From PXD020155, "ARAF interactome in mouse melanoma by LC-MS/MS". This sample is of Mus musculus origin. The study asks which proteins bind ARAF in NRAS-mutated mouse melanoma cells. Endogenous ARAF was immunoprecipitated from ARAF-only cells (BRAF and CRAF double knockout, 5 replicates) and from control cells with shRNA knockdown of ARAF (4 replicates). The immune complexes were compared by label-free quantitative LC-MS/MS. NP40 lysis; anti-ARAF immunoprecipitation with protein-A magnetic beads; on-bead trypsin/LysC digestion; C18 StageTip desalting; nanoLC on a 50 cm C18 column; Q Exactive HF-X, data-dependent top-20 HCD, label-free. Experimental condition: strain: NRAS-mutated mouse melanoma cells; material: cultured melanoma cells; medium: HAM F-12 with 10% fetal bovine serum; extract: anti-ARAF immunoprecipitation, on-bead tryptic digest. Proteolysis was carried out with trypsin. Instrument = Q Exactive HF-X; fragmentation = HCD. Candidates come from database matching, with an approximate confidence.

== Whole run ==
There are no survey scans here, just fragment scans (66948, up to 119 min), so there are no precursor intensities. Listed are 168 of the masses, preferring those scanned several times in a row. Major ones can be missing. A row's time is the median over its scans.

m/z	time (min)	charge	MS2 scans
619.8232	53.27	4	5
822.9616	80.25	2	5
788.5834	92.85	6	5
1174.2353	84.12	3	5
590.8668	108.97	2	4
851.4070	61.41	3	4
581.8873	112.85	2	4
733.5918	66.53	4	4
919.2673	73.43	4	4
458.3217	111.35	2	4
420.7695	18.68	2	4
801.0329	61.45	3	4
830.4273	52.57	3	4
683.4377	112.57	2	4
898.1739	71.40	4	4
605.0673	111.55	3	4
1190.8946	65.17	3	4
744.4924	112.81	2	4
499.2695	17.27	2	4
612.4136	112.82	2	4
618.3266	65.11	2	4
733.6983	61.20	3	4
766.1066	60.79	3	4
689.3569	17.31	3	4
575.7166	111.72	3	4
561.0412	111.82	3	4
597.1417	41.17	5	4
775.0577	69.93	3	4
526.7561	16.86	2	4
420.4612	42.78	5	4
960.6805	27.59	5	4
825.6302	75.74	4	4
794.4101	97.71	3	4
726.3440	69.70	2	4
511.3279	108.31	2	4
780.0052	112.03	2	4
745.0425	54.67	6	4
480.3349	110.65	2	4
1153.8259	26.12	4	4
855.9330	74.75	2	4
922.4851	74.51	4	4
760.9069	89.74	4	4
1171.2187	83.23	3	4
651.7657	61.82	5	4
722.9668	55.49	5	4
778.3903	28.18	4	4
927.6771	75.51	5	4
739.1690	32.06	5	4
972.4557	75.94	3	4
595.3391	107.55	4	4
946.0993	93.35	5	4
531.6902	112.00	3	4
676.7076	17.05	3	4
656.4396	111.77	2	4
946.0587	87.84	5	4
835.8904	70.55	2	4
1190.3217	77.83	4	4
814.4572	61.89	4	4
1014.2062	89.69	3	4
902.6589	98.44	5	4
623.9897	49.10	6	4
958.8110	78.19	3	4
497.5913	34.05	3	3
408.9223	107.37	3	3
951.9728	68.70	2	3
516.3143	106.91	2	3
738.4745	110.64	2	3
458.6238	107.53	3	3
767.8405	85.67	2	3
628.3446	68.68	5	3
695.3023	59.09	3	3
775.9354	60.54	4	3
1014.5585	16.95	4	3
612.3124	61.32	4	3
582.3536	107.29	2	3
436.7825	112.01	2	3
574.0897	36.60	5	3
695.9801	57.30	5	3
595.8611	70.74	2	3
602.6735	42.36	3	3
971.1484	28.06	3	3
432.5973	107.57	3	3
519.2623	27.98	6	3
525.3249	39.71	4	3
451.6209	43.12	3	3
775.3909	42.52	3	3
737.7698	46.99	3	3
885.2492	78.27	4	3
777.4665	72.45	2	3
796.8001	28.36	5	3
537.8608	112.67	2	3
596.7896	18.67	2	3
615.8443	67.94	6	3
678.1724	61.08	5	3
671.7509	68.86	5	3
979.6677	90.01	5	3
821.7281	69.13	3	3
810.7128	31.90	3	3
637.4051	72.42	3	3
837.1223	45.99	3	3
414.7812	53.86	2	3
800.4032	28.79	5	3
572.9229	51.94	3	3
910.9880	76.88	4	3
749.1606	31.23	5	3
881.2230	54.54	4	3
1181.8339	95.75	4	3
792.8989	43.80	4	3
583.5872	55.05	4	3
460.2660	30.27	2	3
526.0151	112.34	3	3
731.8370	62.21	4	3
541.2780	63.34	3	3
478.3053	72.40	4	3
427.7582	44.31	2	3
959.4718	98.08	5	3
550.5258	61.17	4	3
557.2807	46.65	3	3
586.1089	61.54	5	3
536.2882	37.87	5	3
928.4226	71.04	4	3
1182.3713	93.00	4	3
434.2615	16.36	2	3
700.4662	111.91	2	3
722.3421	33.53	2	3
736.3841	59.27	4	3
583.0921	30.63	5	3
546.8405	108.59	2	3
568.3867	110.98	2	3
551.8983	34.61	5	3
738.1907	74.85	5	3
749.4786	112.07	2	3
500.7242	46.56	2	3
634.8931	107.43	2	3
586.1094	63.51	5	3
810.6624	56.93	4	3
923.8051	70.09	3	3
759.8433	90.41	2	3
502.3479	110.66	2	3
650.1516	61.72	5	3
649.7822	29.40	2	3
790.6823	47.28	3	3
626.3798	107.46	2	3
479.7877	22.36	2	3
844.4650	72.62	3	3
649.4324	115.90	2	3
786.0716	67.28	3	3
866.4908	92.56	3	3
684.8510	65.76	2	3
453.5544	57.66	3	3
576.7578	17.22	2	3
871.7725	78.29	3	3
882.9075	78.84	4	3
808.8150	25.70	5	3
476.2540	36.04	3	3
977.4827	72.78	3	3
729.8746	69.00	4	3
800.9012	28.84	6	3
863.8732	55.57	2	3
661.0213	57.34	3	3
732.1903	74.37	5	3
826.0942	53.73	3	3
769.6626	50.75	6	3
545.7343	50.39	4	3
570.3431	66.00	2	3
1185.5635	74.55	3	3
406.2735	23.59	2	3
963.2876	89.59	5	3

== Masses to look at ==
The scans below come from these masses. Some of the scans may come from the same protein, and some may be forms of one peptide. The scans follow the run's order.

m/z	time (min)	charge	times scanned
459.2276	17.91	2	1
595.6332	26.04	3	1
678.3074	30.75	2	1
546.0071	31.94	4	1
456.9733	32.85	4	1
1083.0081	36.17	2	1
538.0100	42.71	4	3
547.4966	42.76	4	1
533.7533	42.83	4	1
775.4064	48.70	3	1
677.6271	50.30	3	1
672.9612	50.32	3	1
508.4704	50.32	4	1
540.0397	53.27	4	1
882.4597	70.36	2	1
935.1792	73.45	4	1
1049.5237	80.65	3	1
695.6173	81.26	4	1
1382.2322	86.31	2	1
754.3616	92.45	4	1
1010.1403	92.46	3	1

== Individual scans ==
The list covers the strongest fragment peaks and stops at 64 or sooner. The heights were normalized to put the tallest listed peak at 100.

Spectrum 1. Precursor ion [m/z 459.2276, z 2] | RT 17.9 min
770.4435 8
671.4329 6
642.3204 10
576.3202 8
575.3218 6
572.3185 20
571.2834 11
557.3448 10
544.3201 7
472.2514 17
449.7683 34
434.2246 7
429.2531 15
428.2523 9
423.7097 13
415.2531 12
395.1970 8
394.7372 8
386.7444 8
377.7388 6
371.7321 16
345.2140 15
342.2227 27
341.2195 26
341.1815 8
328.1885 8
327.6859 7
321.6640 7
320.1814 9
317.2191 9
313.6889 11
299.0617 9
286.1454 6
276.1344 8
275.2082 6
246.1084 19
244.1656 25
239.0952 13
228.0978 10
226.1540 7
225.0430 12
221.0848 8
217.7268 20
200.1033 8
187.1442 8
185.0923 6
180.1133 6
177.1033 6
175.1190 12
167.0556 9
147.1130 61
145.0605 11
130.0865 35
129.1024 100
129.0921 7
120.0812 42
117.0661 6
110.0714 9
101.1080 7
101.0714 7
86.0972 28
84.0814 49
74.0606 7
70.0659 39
Ions assigned: 129.1024 y1-H2O, 147.1130 y1, 84.0814 imm. K-NH3, 120.0812 imm. F, 130.0865 y1-NH3, 423.7097 y8^2, 571.2834 y5, 642.3204 y6, 110.0714 imm. H, 395.1970 y7^2, 276.1344 b3, 101.0714 a2, 434.2246 y4, 321.6640 y6^2, 101.1080 imm. K, 286.1454 y5^2
Best candidate: AGFAHEASK (prob. 99%)
Source protein: Proline-rich coiled-coil 2B (Prrc2b, F8WHT3)

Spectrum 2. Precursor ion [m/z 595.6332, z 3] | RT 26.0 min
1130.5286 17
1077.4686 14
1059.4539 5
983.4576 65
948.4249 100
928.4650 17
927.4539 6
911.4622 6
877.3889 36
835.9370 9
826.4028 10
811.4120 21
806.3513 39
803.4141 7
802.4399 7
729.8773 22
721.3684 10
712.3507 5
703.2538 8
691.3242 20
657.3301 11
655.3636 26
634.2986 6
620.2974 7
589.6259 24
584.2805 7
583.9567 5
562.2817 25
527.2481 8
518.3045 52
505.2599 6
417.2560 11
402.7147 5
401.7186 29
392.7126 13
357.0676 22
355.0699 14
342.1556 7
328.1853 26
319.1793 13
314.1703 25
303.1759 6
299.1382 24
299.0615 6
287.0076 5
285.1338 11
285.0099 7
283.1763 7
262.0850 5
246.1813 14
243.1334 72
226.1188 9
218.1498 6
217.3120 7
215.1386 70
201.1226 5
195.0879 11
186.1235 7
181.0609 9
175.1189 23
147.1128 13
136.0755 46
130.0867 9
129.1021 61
Ions assigned: 983.4576 b8, 518.3045 y4, 136.0755 imm. Y, 401.7186 y6^2, 328.1853 y5^2, 655.3636 y5, 299.1382 a2, 589.6259 p-H2O^3, 175.1189 y1, 729.8773 y12^2, 811.4120 y13^2, 1130.5286 b9, 392.7126 y6-H2O^2, 319.1793 y5-H2O^2, 417.2560 y3, 721.3684 y12-NH3^2, 802.4399 y6, 584.2805 b4, 634.2986 b10^2
Best candidate: YYTRLGNDFHTNKR (prob. 99%)
Source protein: Small ribosomal subunit protein eS17 (Rps17, P63276)

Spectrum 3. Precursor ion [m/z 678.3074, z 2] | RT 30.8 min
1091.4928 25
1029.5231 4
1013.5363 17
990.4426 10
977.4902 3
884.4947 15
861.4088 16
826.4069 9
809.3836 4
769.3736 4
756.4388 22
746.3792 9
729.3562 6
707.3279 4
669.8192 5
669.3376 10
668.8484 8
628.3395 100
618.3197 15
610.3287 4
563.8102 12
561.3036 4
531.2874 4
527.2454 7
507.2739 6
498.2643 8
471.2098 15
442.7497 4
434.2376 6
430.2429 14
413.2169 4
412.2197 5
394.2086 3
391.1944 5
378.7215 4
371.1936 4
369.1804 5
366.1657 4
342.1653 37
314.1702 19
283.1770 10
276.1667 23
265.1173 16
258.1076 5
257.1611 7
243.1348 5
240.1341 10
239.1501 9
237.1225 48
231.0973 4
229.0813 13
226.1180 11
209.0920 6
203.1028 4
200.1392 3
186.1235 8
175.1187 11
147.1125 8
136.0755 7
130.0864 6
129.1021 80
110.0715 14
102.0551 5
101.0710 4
Ions assigned: 237.1225 a2, 1091.4928 y10, 276.1667 y2, 861.4088 y8, 265.1173 b2, 618.3197 y6, 175.1187 y1, 990.4426 y9, 746.3792 y7, 136.0755 imm. Y, 729.3562 y7-NH3, 102.0551 imm. E, 391.1944 y3, 101.0710 imm. Q, 366.1657 b3, 561.3036 y5
Best candidate: TYTEDQGGIDTR (prob. 99%)
Source protein: Proline-rich coiled-coil 2B (Prrc2b, F8WHT3)

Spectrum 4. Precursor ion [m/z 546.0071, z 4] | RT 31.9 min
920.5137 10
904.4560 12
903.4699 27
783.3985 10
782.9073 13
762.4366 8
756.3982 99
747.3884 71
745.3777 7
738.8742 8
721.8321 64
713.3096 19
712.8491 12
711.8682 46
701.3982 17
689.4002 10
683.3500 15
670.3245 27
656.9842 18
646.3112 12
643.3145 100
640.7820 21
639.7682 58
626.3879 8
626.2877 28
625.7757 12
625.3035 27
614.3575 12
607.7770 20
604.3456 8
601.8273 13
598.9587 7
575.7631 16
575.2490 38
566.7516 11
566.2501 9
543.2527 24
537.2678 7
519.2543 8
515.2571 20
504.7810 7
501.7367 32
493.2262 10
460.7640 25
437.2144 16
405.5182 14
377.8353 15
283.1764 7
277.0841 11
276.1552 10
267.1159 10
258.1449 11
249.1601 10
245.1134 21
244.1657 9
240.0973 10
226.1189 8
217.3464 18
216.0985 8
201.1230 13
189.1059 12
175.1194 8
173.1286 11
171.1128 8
Ions assigned: 643.3145 y6, 756.3982 y7, 639.7682 b10^2, 575.2490 b9^2, 501.7367 b8^2, 626.2877 y6-NH3, 903.4699 y8, 625.3035 y6-H2O, 245.1134 y2, 515.2571 y5, 713.3096 b11^2, 437.2144 b7^2, 646.3112 b16^3, 566.7516 b9-H2O^2+i, 277.0841 internal EM(ox), 493.2262 b8-NH3^2, 566.2501 b9-H2O^2, 216.0985 internal SQ
Best candidate: RKPM(ox)SQEEM(ox)EFIQRGGPE (prob. 90%)
Source protein: Alpha-ketoglutarate dehydrogenase component 4 (Kgd4, Q9CQX8)

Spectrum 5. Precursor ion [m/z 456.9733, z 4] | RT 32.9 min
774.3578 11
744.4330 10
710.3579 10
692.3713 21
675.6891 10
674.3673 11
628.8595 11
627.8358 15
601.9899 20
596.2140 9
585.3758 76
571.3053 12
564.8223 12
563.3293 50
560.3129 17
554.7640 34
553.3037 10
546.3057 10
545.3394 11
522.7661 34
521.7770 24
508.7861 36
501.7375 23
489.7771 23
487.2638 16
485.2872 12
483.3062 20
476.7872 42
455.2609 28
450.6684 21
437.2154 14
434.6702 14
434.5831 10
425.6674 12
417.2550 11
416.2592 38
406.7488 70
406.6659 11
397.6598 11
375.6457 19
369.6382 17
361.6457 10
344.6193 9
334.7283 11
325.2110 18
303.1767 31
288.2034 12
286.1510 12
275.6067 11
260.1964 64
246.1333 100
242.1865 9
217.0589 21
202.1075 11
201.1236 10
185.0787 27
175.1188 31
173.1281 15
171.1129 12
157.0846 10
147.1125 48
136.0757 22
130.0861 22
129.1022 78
Ions assigned: 563.3293 y4, 416.2592 y3, 175.1188 y1, 303.1767 y2, 501.7375 b8^2, 692.3713 y5, 437.2154 b7^2, 286.1510 y2-NH3, 674.3673 y5-H2O, 546.3057 y4-NH3
Best candidate: RKPM(ox)SQEEMEFIQR (prob. 98%)
Source protein: Alpha-ketoglutarate dehydrogenase component 4 (Kgd4, Q9CQX8)

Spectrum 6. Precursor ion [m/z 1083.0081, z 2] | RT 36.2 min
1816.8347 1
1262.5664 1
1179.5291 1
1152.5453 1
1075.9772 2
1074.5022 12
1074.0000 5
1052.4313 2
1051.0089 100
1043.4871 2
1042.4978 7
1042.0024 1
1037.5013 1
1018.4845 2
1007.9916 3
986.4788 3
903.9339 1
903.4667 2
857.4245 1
Ions assigned: 1051.0089 p-CH4SO^2, 1074.5022 p-NH3^2, 1074.0000 p-H2O^2, 986.4788 b8, 903.4667 y8, 857.4245 b7, 903.9339 b14^2, 1262.5664 b10, 1179.5291 y10
Best candidate: RKPMSQEEM(ox)EFIQRGGPE (prob. 60%)
Source protein: Alpha-ketoglutarate dehydrogenase component 4 (Kgd4, Q9CQX8), if the peptide is right

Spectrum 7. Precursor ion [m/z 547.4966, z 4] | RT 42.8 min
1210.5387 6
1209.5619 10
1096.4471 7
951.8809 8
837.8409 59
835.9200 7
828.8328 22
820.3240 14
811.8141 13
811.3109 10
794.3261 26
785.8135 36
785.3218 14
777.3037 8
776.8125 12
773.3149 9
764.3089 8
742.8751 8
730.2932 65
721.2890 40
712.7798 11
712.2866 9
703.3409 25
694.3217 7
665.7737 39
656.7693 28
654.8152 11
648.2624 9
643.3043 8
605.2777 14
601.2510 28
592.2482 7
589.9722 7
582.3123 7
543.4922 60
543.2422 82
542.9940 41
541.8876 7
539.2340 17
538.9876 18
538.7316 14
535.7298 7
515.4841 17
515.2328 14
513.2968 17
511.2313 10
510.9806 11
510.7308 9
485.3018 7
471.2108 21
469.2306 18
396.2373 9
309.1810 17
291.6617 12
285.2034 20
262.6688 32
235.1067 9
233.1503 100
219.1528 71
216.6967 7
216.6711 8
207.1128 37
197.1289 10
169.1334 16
Ions assigned: 543.2422 p-NH3^4, 730.2932 y12^2, 543.4922 p-NH3^4+i, 837.8409 y14^2, 542.9940 p-H2O^4, 721.2890 y12-H2O^2, 665.7737 y11^2, 785.8135 y13-NH3^2, 601.2510 y10^2, 656.7693 y11-H2O^2, 794.3261 y13^2, 828.8328 y14-H2O^2, 285.2034 b2, 513.2968 b4, 785.3218 y13-H2O^2, 291.6617 b5-H2O^2, 764.3089 b12-NH3^2, 951.8809 y16^2, 485.3018 a4, 535.7298 y9^2, 582.3123 b5-H2O, 592.2482 y10-H2O^2
Best candidate: RKPMSQEEMEFIQRGGPE plus a calcium ion in place of two protons (+37.947 Da), site not determined (prob. 40%)
Source protein: Alpha-ketoglutarate dehydrogenase component 4 (Kgd4, Q9CQX8), if the peptide is right

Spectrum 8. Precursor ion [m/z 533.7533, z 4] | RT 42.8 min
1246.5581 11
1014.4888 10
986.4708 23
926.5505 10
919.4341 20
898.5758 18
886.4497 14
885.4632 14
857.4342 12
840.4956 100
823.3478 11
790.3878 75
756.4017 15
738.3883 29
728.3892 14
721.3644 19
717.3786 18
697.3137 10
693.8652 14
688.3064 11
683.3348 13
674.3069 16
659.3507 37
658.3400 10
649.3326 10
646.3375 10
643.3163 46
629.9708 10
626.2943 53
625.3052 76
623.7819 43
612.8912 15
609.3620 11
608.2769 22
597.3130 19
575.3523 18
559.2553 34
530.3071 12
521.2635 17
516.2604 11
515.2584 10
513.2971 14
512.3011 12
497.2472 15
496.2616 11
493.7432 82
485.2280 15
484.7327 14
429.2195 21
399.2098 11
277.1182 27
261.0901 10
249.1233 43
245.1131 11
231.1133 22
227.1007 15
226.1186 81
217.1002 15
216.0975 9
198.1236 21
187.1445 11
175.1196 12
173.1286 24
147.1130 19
Ions assigned: 493.7432 b8^2, 626.2943 y6, 623.7819 b10^2, 249.1233 y5-H2O^2, 559.2553 b9^2, 986.4708 b8, 608.2769 y6-H2O, 429.2195 b7^2, 721.3644 y7-H2O, 485.2280 b8-NH3^2, 227.1007 y2-H2O, 497.2472 y5-H2O, 513.2971 b4, 484.7327 b8-H2O^2, 886.4497 y8, 728.3892 b6, 857.4342 b7, 245.1131 y2, 496.2616 b4-NH3, 1246.5581 b10, 688.3064 b11-H2O^2, 697.3137 b11^2, 629.9708 b16^3, 515.2584 y5
Best candidate: RKPMSQEEMEFIQ(-nh3)RGGPE (prob. 40%)
Source protein: Alpha-ketoglutarate dehydrogenase component 4 (Kgd4, Q9CQX8), if the peptide is right

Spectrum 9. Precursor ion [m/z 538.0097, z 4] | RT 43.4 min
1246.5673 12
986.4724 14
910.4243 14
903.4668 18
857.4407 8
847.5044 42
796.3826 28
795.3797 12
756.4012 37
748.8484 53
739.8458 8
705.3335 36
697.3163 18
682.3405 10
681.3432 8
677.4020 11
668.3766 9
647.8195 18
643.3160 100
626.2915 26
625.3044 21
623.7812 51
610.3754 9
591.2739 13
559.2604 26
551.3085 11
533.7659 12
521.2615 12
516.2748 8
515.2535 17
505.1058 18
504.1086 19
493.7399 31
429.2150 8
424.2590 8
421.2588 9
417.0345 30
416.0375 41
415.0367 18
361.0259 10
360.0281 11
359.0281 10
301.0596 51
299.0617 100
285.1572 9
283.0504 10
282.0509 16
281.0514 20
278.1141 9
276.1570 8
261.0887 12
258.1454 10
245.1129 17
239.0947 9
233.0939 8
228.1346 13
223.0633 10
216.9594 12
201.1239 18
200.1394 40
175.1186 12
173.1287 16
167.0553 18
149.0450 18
Compared with scan 4, the neutral mass is about 31.99 Da lighter. The peaks in common include scan 4's y2, y5, y6, y7 and y8. Shifted by that mass, divided by the ion's charge: that scan's b9^2 to 559.2604, b10^2 to 623.7812, b11^2 to 697.3163.
Ions assigned: 643.3160 y6, 623.7812 b10^2, 756.4012 y7, 493.7399 b8^2, 626.2915 y6-NH3, 559.2604 b9^2, 625.3044 y6-H2O, 903.4668 y8, 697.3163 b11^2, 515.2535 y5, 245.1129 y2, 986.4724 b8, 1246.5673 b10, 429.2150 b7^2
Best candidate: RKPMSQEEMEFIQRGGPE (prob. 90%)
Source protein: Alpha-ketoglutarate dehydrogenase component 4 (Kgd4, Q9CQX8)

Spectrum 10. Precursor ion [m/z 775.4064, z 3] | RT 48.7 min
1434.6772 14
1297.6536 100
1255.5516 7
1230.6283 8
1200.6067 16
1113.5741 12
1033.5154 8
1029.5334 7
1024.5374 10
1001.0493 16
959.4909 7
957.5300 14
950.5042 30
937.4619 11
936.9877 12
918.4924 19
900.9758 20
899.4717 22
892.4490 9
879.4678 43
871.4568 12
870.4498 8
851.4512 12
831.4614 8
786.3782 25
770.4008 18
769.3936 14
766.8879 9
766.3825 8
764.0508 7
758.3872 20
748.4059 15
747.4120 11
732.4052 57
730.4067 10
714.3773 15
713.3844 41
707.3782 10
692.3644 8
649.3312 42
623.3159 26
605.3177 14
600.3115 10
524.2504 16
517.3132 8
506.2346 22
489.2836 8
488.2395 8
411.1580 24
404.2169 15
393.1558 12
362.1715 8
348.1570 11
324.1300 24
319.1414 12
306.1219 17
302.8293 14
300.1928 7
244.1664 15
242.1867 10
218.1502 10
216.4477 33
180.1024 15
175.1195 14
Ions assigned: 1297.6536 y12, 732.4052 y7, 879.4678 y8, 649.3312 y12^2, 713.3844 y13^2, 950.5042 y9, 623.3159 b6, 786.3782 b7, 411.1580 b4, 324.1300 b3, 506.2346 b5-H2O, 899.4717 b8, 758.3872 a7, 900.9758 y16^2, 306.1219 b3-H2O, 524.2504 b5, 1001.0493 y18^2, 1200.6067 y11, 714.3773 y7-H2O, 769.3936 p-H2O^3, 175.1195 y1, 957.5300 y17^2, 851.4512 y15^2, 1113.5741 y10, 393.1558 b4-H2O, 348.1570 internal PSY, 242.1867 internal LK, 489.2836 y4, 300.1928 internal SIV
Best candidate: GEHSIVYLKPSYAFGSVGKER (prob. 99%)
Source protein: Peptidyl-prolyl cis-trans isomerase FKBP4 (Fkbp4, P30416)

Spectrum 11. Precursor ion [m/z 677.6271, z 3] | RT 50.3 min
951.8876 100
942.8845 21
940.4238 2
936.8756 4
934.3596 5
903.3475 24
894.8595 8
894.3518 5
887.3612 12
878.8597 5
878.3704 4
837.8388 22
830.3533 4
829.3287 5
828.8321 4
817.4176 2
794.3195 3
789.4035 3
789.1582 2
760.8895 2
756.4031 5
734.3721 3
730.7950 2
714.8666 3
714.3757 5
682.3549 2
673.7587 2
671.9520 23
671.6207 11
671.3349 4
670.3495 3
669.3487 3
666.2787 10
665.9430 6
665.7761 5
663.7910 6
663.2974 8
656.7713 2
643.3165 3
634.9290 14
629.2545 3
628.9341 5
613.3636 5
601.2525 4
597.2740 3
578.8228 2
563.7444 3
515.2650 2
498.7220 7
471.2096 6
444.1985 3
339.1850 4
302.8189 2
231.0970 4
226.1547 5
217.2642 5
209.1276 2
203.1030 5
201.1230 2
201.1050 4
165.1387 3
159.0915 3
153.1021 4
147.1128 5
Relative to scan 9, the neutral mass is about 118.15 Da lighter. Recurring here: scan 9's y5, y6 and y7.
Ions assigned: 951.8876 y16^2, 903.3475 y15^2, 671.9520 p-NH3^3, 837.8388 y14^2, 942.8845 y16-H2O^2, 634.9290 y16^3, 671.6207 p-H2O^3, 894.8595 y15-NH3^2, 829.3287 y14-NH3^2, 894.3518 y15-H2O^2, 226.1547 b2, 665.7761 y11^2, 756.4031 y7, 828.8321 y14-H2O^2, 601.2525 y10^2, 339.1850 b3-H2O, 794.3195 y13^2, 643.3165 y6, 656.7713 y11-H2O^2, 515.2650 y5, 209.1276 b2-NH3
Best candidate: KPMSQEEMEFIQRGGPE with a calcium ion in place of two protons (+37.947 Da) (unlocalised) (prob. 90%)
Source protein: Alpha-ketoglutarate dehydrogenase component 4 (Kgd4, Q9CQX8)

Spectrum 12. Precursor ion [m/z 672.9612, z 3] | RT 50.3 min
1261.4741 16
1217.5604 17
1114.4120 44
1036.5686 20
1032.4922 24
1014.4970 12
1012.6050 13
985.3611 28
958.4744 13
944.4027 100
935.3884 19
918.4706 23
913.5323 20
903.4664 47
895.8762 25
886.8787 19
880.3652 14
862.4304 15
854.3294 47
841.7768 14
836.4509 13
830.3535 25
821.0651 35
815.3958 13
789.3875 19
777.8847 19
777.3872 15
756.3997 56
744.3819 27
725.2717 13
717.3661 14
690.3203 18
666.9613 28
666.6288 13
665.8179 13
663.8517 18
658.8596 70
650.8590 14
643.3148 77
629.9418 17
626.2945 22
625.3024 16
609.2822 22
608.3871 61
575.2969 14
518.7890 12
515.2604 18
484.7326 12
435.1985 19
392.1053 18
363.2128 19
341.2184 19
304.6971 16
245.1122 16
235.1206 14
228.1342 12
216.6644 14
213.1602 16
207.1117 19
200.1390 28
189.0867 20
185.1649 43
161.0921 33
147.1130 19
Ions assigned: 643.3148 y6, 756.3997 y7, 854.3294 b7, 903.4664 y8, 1114.4120 b9, 985.3611 b8, 666.9613 p-H2O^3, 626.2945 y6-NH3, 886.8787 b15^2, 515.2604 y5, 245.1122 y2, 625.3024 y6-H2O, 1261.4741 b10, 1014.4970 y9-H2O
Best candidate: KPMSQEEMEFIQRGGPE + an aluminium ion in place of three protons (+23.958 Da) (site open) (prob. 40%)
Source protein: Alpha-ketoglutarate dehydrogenase component 4 (Kgd4, Q9CQX8), if the peptide is right

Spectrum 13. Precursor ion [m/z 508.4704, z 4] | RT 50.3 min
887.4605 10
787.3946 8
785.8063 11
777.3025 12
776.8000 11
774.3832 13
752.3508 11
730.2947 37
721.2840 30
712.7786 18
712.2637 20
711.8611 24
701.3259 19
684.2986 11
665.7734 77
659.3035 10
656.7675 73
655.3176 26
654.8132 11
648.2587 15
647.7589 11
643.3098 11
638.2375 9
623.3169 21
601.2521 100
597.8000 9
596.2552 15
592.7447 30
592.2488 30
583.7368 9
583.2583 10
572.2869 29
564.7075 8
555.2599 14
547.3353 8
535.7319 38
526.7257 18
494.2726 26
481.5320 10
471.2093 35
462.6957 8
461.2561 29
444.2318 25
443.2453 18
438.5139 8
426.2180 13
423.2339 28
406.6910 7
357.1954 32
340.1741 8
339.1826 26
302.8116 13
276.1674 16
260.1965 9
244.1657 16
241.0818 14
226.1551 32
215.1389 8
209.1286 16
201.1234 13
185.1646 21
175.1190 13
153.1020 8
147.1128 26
Same neutral mass as scan 11, in a different charge state and at about the same time. Shared peaks include that scan's b2, y6, y10^2 and y11^2.
Ions assigned: 601.2521 y10^2, 665.7734 y11^2, 656.7675 y11-H2O^2, 535.7319 y9^2, 730.2947 y12^2, 357.1954 b3, 226.1551 b2, 592.7447 y10-NH3^2, 721.2840 y12-H2O^2, 592.2488 y10-H2O^2, 572.2869 b5, 339.1826 b3-H2O, 444.2318 b4, 701.3259 b6, 526.7257 y9-H2O^2, 209.1286 b2-NH3, 596.2552 b15^3, 555.2599 b5-NH3, 426.2180 b4-H2O, 785.8063 y13-NH3^2, 643.3098 y6, 684.2986 b6-NH3, 638.2375 b10^2, 564.7075 b9^2
Best candidate: KPMSQEEMEFIQRGGPE and a calcium ion in place of two protons (+37.947 Da), position not fixed by the fragments (prob. 90%)
Source protein: Alpha-ketoglutarate dehydrogenase component 4 (Kgd4, Q9CQX8)

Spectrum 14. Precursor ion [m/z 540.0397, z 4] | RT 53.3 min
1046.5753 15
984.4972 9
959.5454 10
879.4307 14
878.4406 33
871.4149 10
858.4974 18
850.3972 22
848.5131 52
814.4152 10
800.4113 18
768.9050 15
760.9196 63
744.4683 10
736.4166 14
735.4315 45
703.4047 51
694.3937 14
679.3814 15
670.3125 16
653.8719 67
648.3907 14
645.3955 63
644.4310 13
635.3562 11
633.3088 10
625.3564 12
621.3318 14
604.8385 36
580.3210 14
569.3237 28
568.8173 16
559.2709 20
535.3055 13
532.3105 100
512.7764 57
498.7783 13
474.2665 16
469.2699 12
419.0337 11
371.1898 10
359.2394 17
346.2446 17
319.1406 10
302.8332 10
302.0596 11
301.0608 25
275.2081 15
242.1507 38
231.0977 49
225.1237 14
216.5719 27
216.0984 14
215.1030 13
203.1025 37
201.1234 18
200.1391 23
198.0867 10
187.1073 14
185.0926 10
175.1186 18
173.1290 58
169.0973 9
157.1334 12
Ions assigned: 512.7764 b9^2, 604.8385 b11^2, 569.3237 b10^2, 850.3972 y7, 175.1186 y1, 359.2394 y3, 474.2665 y4, 768.9050 b14^2, 621.3318 y5
Best candidate: GLFRRGEAHLAVNDFDLAR (prob. 90%)
Source protein: Peptidyl-prolyl cis-trans isomerase FKBP4 (Fkbp4, P30416)

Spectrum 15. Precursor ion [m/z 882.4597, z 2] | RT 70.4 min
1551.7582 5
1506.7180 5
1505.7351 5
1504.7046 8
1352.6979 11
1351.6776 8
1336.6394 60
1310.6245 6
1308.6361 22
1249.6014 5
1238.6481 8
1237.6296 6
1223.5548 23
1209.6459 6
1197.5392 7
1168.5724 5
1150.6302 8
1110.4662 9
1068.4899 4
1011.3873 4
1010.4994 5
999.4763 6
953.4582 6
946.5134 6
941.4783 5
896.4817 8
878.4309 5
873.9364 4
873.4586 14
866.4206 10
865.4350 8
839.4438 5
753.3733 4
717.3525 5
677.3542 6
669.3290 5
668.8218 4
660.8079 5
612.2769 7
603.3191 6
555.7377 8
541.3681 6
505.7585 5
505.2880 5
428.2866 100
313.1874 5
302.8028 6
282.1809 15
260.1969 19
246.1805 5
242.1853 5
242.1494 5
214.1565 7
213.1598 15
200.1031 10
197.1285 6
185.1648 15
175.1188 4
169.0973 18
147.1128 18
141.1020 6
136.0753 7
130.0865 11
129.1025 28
Ions assigned: none
Best candidate: unassigned

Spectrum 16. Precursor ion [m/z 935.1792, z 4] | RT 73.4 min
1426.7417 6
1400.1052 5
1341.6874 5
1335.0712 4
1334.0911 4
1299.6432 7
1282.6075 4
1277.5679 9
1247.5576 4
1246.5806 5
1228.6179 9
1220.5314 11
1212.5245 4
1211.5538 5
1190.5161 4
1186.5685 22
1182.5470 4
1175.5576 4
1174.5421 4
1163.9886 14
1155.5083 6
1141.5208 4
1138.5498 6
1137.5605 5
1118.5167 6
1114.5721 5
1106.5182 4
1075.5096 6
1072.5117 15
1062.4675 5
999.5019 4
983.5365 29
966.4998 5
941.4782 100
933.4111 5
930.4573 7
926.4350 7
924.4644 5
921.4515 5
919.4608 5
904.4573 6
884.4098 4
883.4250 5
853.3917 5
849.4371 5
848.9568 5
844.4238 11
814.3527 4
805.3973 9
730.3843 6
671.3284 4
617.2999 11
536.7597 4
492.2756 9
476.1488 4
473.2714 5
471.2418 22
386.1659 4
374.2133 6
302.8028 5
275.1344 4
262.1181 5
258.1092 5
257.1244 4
Ions assigned: none
Best candidate: unassigned

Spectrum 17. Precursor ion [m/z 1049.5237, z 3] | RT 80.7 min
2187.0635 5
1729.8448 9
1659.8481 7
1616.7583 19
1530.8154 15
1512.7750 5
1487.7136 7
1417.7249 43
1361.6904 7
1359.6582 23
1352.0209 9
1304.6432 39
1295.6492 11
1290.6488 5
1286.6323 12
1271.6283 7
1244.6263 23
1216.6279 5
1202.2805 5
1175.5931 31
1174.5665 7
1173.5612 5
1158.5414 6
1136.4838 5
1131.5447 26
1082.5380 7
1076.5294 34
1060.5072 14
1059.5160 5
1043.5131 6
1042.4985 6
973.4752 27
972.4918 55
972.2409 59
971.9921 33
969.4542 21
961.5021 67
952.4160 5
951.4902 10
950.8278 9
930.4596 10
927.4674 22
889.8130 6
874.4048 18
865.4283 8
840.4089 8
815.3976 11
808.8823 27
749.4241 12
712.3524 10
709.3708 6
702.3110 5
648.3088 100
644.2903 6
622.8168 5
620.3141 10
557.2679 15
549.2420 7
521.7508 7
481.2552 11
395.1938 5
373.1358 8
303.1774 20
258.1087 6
Ions assigned: 648.3088 b5, 961.5021 y8, 1417.7249 y12, 1304.6432 y11, 1076.5294 y9, 1175.5931 y10, 808.8823 b14^2, 973.4752 b8, 1131.5447 b10, 1359.6582 b12, 1244.6263 b11, 1616.7583 b14, 874.4048 b7, 557.2679 b10-H2O^2, 1530.8154 y13, 1060.5072 b9, 1286.6323 y11-H2O, 749.4241 y6, 481.2552 y8^2, 620.3141 a5, 1729.8448 b15, 373.1358 internal DQE, 865.4283 b15^2, 1487.7136 b13, 549.2420 b4, 521.7508 b9-H2O^2, 1659.8481 y14, 1043.5131 p-H2O^3, 1042.4985 b9-H2O, 709.3708 y12^2, 258.1087 internal QE, 702.3110 internal PDTKEM, 622.8168 b11^2, 1216.6279 a11
Best candidate: RDNYVPEVSALDQEIIEVDPDTKEMLK (prob. 99%)
Source protein: Small ribosomal subunit protein eS17 (Rps17, P63276)

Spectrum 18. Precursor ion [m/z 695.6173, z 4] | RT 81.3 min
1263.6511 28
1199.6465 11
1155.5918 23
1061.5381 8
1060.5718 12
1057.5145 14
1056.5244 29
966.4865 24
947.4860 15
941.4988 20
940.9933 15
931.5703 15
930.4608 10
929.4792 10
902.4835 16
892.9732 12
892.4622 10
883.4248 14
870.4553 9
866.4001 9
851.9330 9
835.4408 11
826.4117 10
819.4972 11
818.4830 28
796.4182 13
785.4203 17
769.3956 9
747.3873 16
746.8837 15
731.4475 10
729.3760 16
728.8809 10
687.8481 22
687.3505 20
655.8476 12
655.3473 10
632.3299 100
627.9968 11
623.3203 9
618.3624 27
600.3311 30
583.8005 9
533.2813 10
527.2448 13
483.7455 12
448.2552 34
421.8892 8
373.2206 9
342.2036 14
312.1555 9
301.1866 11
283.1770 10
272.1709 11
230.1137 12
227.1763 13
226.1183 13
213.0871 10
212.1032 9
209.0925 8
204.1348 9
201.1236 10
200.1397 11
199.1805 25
Ions assigned: 632.3299 y11^2, 600.3311 y11-CH4SO^2, 1263.6511 y11, 199.1805 a2, 966.4865 y8, 687.8481 y12-NH3^2, 687.3505 y12-H2O^2, 902.4835 y8-CH4SO, 747.3873 y13^2+i, 947.4860 b9, 746.8837 y13^2, 342.2036 b3, 796.4182 y14^2, 227.1763 b2, 226.1183 internal QP, 230.1137 internal TQ, 483.7455 y8^2, 1060.5718 b10, 272.1709 y2, 929.4792 b9-H2O, 533.2813 y9^2, 930.4608 b9-NH3, 201.1236 internal SL, 212.1032 internal TQ-H2O, 373.2206 y3, 623.3203 y11-H2O^2, 583.8005 y10^2, 851.9330 y15-NH3^2, 421.8892 y11^3
Best candidate: LLDFGSLSNLQVTQPTVGM(ox)NFKTPR (prob. 99%)
Source protein: Small ribosomal subunit protein eS17 (Rps17, P63276)
Another precursor seems to contribute: KLPSDVTEGEVISLGLPFGK, charge 3, m/z 696.05; its peaks: 204.1348 y2, 448.2552 y4, 618.3624 y6, 731.4475 y7, 818.4830 y8, 870.4553 b8, 1056.5244 b10, 1155.5918 b11

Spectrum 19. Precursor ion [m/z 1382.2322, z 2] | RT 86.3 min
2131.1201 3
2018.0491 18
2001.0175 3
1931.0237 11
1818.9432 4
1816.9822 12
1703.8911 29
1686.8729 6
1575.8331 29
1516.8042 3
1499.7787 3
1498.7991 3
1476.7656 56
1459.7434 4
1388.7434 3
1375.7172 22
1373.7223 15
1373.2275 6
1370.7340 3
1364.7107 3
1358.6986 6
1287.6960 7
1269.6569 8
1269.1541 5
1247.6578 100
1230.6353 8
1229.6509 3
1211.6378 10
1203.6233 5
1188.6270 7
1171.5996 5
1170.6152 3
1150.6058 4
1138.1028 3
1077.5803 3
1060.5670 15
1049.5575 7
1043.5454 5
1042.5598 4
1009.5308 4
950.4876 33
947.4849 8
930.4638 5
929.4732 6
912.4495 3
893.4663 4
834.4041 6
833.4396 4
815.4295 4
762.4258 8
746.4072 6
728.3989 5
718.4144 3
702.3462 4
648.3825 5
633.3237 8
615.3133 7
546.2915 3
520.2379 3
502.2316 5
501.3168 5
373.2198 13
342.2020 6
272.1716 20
Relative to scan 18, the neutral mass is about 15.99 Da lighter. Recurring here: scan 18's b3, b9, b10, y2 and y3. Moved by the same mass: scan 18's y8 to 950.4876, y11 to 1247.6578.
Ions assigned: 1247.6578 y11, 1476.7656 y13, 950.4876 y8, 1575.8331 y14, 1703.8911 y15, 1375.7172 y12, 272.1716 y2, 2018.0491 y18, 1060.5670 b10, 1373.7223 p-NH3^2, 373.2198 y3, 1816.9822 y16, 1931.0237 y17, 1211.6378 y22^2, 1269.6569 y23^2+i, 633.3237 b6, 1230.6353 y11-NH3, 947.4849 b9, 762.4258 y6, 1049.5575 y9, 1188.6270 b11, 1287.6960 b12, 615.3133 b6-H2O, 746.4072 b7, 342.2020 b3, 1686.8729 y15-NH3, 1373.2275 p-H2O^2, 1358.6986 y12-NH3, 929.4732 b9-H2O, 728.3989 b7-H2O, 648.3825 y5, 501.3168 y4, 1043.5454 b10-NH3, 1269.1541 y23^2, 1171.5996 b11-NH3, 930.4638 b9-NH3, 833.4396 b8, 1150.6058 y10, 893.4663 y7, 1009.5308 y18^2, 1459.7434 y13-NH3, 815.4295 b8-H2O, 1042.5598 b10-H2O, 1370.7340 b13-H2O, 1499.7787 b14-NH3, 1138.1028 y21^2, 1516.8042 b14, 2131.1201 y19, 2001.0175 y18-NH3, 1229.6509 y11-H2O, 1170.6152 b11-H2O, 546.2915 b5, 718.4144 a7, 1498.7991 b14-H2O, 1388.7434 b13
Best candidate: LLDFGSLSNLQVTQPTVGMNFKTPR (prob. 99%)
Source protein: Small ribosomal subunit protein eS17 (Rps17, P63276)

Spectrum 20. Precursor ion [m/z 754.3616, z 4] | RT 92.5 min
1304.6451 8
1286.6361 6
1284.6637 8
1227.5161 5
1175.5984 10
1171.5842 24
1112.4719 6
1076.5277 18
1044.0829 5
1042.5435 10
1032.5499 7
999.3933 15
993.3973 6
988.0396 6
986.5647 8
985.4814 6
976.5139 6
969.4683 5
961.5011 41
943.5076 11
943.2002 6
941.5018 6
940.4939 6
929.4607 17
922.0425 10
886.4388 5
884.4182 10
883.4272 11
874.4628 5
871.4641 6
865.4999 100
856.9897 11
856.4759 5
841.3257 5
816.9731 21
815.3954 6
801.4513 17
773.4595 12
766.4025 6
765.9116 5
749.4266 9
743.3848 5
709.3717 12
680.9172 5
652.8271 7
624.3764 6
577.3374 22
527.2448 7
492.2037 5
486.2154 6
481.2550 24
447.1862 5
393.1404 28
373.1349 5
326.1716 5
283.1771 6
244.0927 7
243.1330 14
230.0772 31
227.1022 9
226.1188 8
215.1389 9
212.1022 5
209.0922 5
Compared with scan 17, this peptide measures about 132.13 Da lighter. Recurring here: that scan's y6, y8, y8^2, y9, y10, y11 and y12^2. Moved by the same mass: scan 17's b8 to 841.3257 (b7 here), b10 to 999.3933 (b9 here), b11 to 1112.4719 (b10 here), b12 to 1227.5161 (b11 here).
Ions assigned: 961.5011 y8, 230.0772 b2, 393.1404 b3, 481.2550 y8^2, 1076.5277 y9, 999.3933 b9, 709.3717 y12^2, 943.5076 y8-H2O, 1175.5984 y10, 749.4266 y6, 1304.6451 y11, 652.8271 y11^2, 1286.6361 y11-H2O, 1112.4719 b10, 492.2037 b4, 1227.5161 b11, 373.1349 internal DQE, 765.9116 y13^2, 841.3257 b7
Best candidate: DNYVPEVSALDQEIIEVDPDTKEMLK with an aluminium ion in place of three protons (+23.958 Da); the site is not settled (prob. 90%)
Source protein: Small ribosomal subunit protein eS17 (Rps17, P63276)

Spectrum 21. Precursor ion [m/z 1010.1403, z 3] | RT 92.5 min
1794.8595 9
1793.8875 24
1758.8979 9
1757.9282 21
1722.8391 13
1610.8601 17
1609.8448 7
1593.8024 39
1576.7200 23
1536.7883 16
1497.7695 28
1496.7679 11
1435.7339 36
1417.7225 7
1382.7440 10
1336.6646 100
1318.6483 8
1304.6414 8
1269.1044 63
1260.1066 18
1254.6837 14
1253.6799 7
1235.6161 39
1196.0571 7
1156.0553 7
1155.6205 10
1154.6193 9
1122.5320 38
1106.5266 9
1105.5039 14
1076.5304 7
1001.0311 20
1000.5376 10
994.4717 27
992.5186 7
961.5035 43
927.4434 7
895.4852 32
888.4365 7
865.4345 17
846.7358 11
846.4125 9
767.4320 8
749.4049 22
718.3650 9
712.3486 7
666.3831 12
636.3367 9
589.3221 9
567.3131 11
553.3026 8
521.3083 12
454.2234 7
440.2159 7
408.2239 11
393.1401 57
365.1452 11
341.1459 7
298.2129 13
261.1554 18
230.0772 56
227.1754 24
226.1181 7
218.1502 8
Ions assigned: 1269.1044 y22^2, 393.1401 b3, 230.0772 b2, 961.5035 y8, 1260.1066 y22-H2O^2, 365.1452 a3, 1106.5266 y19^2, 1318.6483 y23^2, 1304.6414 y11, 1417.7225 y12, 1076.5304 y9, 1156.0553 y20^2
Best candidate: DNYVPEVSALDQEIIEVDPDTKEMLK and a calcium ion in place of two protons (+37.947 Da), position not fixed by the fragments (prob. 40%)
Source protein: Small ribosomal subunit protein eS17 (Rps17, P63276), if the peptide is right

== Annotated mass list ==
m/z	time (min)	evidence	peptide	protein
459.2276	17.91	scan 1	AGFAHEASK	Prrc2b
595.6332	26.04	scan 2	YYTRLGNDFHTNKR	Rps17
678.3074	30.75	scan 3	TYTEDQGGIDTR	Prrc2b
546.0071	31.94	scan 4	RKPM(ox)SQEEM(ox)EFIQRGGPE	Kgd4
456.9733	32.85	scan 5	RKPM(ox)SQEEMEFIQR	Kgd4
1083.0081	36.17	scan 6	RKPMSQEEM(ox)EFIQRGGPE (uncertain)	Kgd4, if the peptide is right
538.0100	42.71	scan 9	RKPMSQEEMEFIQRGGPE	Kgd4
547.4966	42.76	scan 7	RKPMSQEEMEFIQRGGPE and a calcium ion in place of two protons (+37.947 Da), position not fixed by the fragments (only a guess)	Kgd4, if the peptide is right
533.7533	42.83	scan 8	RKPMSQEEMEFIQ(-nh3)RGGPE (only a guess)	Kgd4, if the peptide is right
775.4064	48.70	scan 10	GEHSIVYLKPSYAFGSVGKER	Fkbp4
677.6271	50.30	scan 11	KPMSQEEMEFIQRGGPE, carrying a calcium ion in place of two protons (+37.947 Da) at an undetermined site	Kgd4
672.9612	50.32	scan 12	KPMSQEEMEFIQRGGPE + an aluminium ion in place of three protons (+23.958 Da) (site open) (only a guess)	Kgd4, if the peptide is right
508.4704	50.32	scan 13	KPMSQEEMEFIQRGGPE with a calcium ion in place of two protons (+37.947 Da); the site is not settled	Kgd4
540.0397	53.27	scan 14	GLFRRGEAHLAVNDFDLAR	Fkbp4
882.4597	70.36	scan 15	unknown	-
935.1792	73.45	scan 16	unknown	-
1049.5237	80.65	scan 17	RDNYVPEVSALDQEIIEVDPDTKEMLK	Rps17
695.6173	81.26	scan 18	LLDFGSLSNLQVTQPTVGM(ox)NFKTPR	Rps17
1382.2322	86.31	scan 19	LLDFGSLSNLQVTQPTVGMNFKTPR	Rps17
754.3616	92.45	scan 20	DNYVPEVSALDQEIIEVDPDTKEMLK with an aluminium ion in place of three protons (+23.958 Da) (unlocalised)	Rps17
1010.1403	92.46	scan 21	DNYVPEVSALDQEIIEVDPDTKEMLK and a calcium ion in place of two protons (+37.947 Da), position not fixed by the fragments (only a guess)	Rps17, if the peptide is right

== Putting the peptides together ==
- Scans 1 and 3: 2 peptides of Proline-rich coiled-coil 2B (Prrc2b, F8WHT3). These scans cover residues 1025-1033 and 1193-1204 of its 2230 residues.
- Scans 2, 17, 18, 19 and 20: 4 peptides of Small ribosomal subunit protein eS17 (Rps17, P63276). These scans cover residues 20-33 and 81-132 of its 135 residues. Scan 21 may belong here too.
- Scans 4, 5, 9, 11 and 13: 3 peptides of Alpha-ketoglutarate dehydrogenase component 4 (Kgd4, Q9CQX8). These scans cover residues 85-102 of its 102 residues. Scans 6, 7, 8 and 12 may belong here too.
- Scans 10 and 14: 2 peptides of Peptidyl-prolyl cis-trans isomerase FKBP4 (Fkbp4, P30416). These scans cover residues 214-234 and 355-373 of its 458 residues.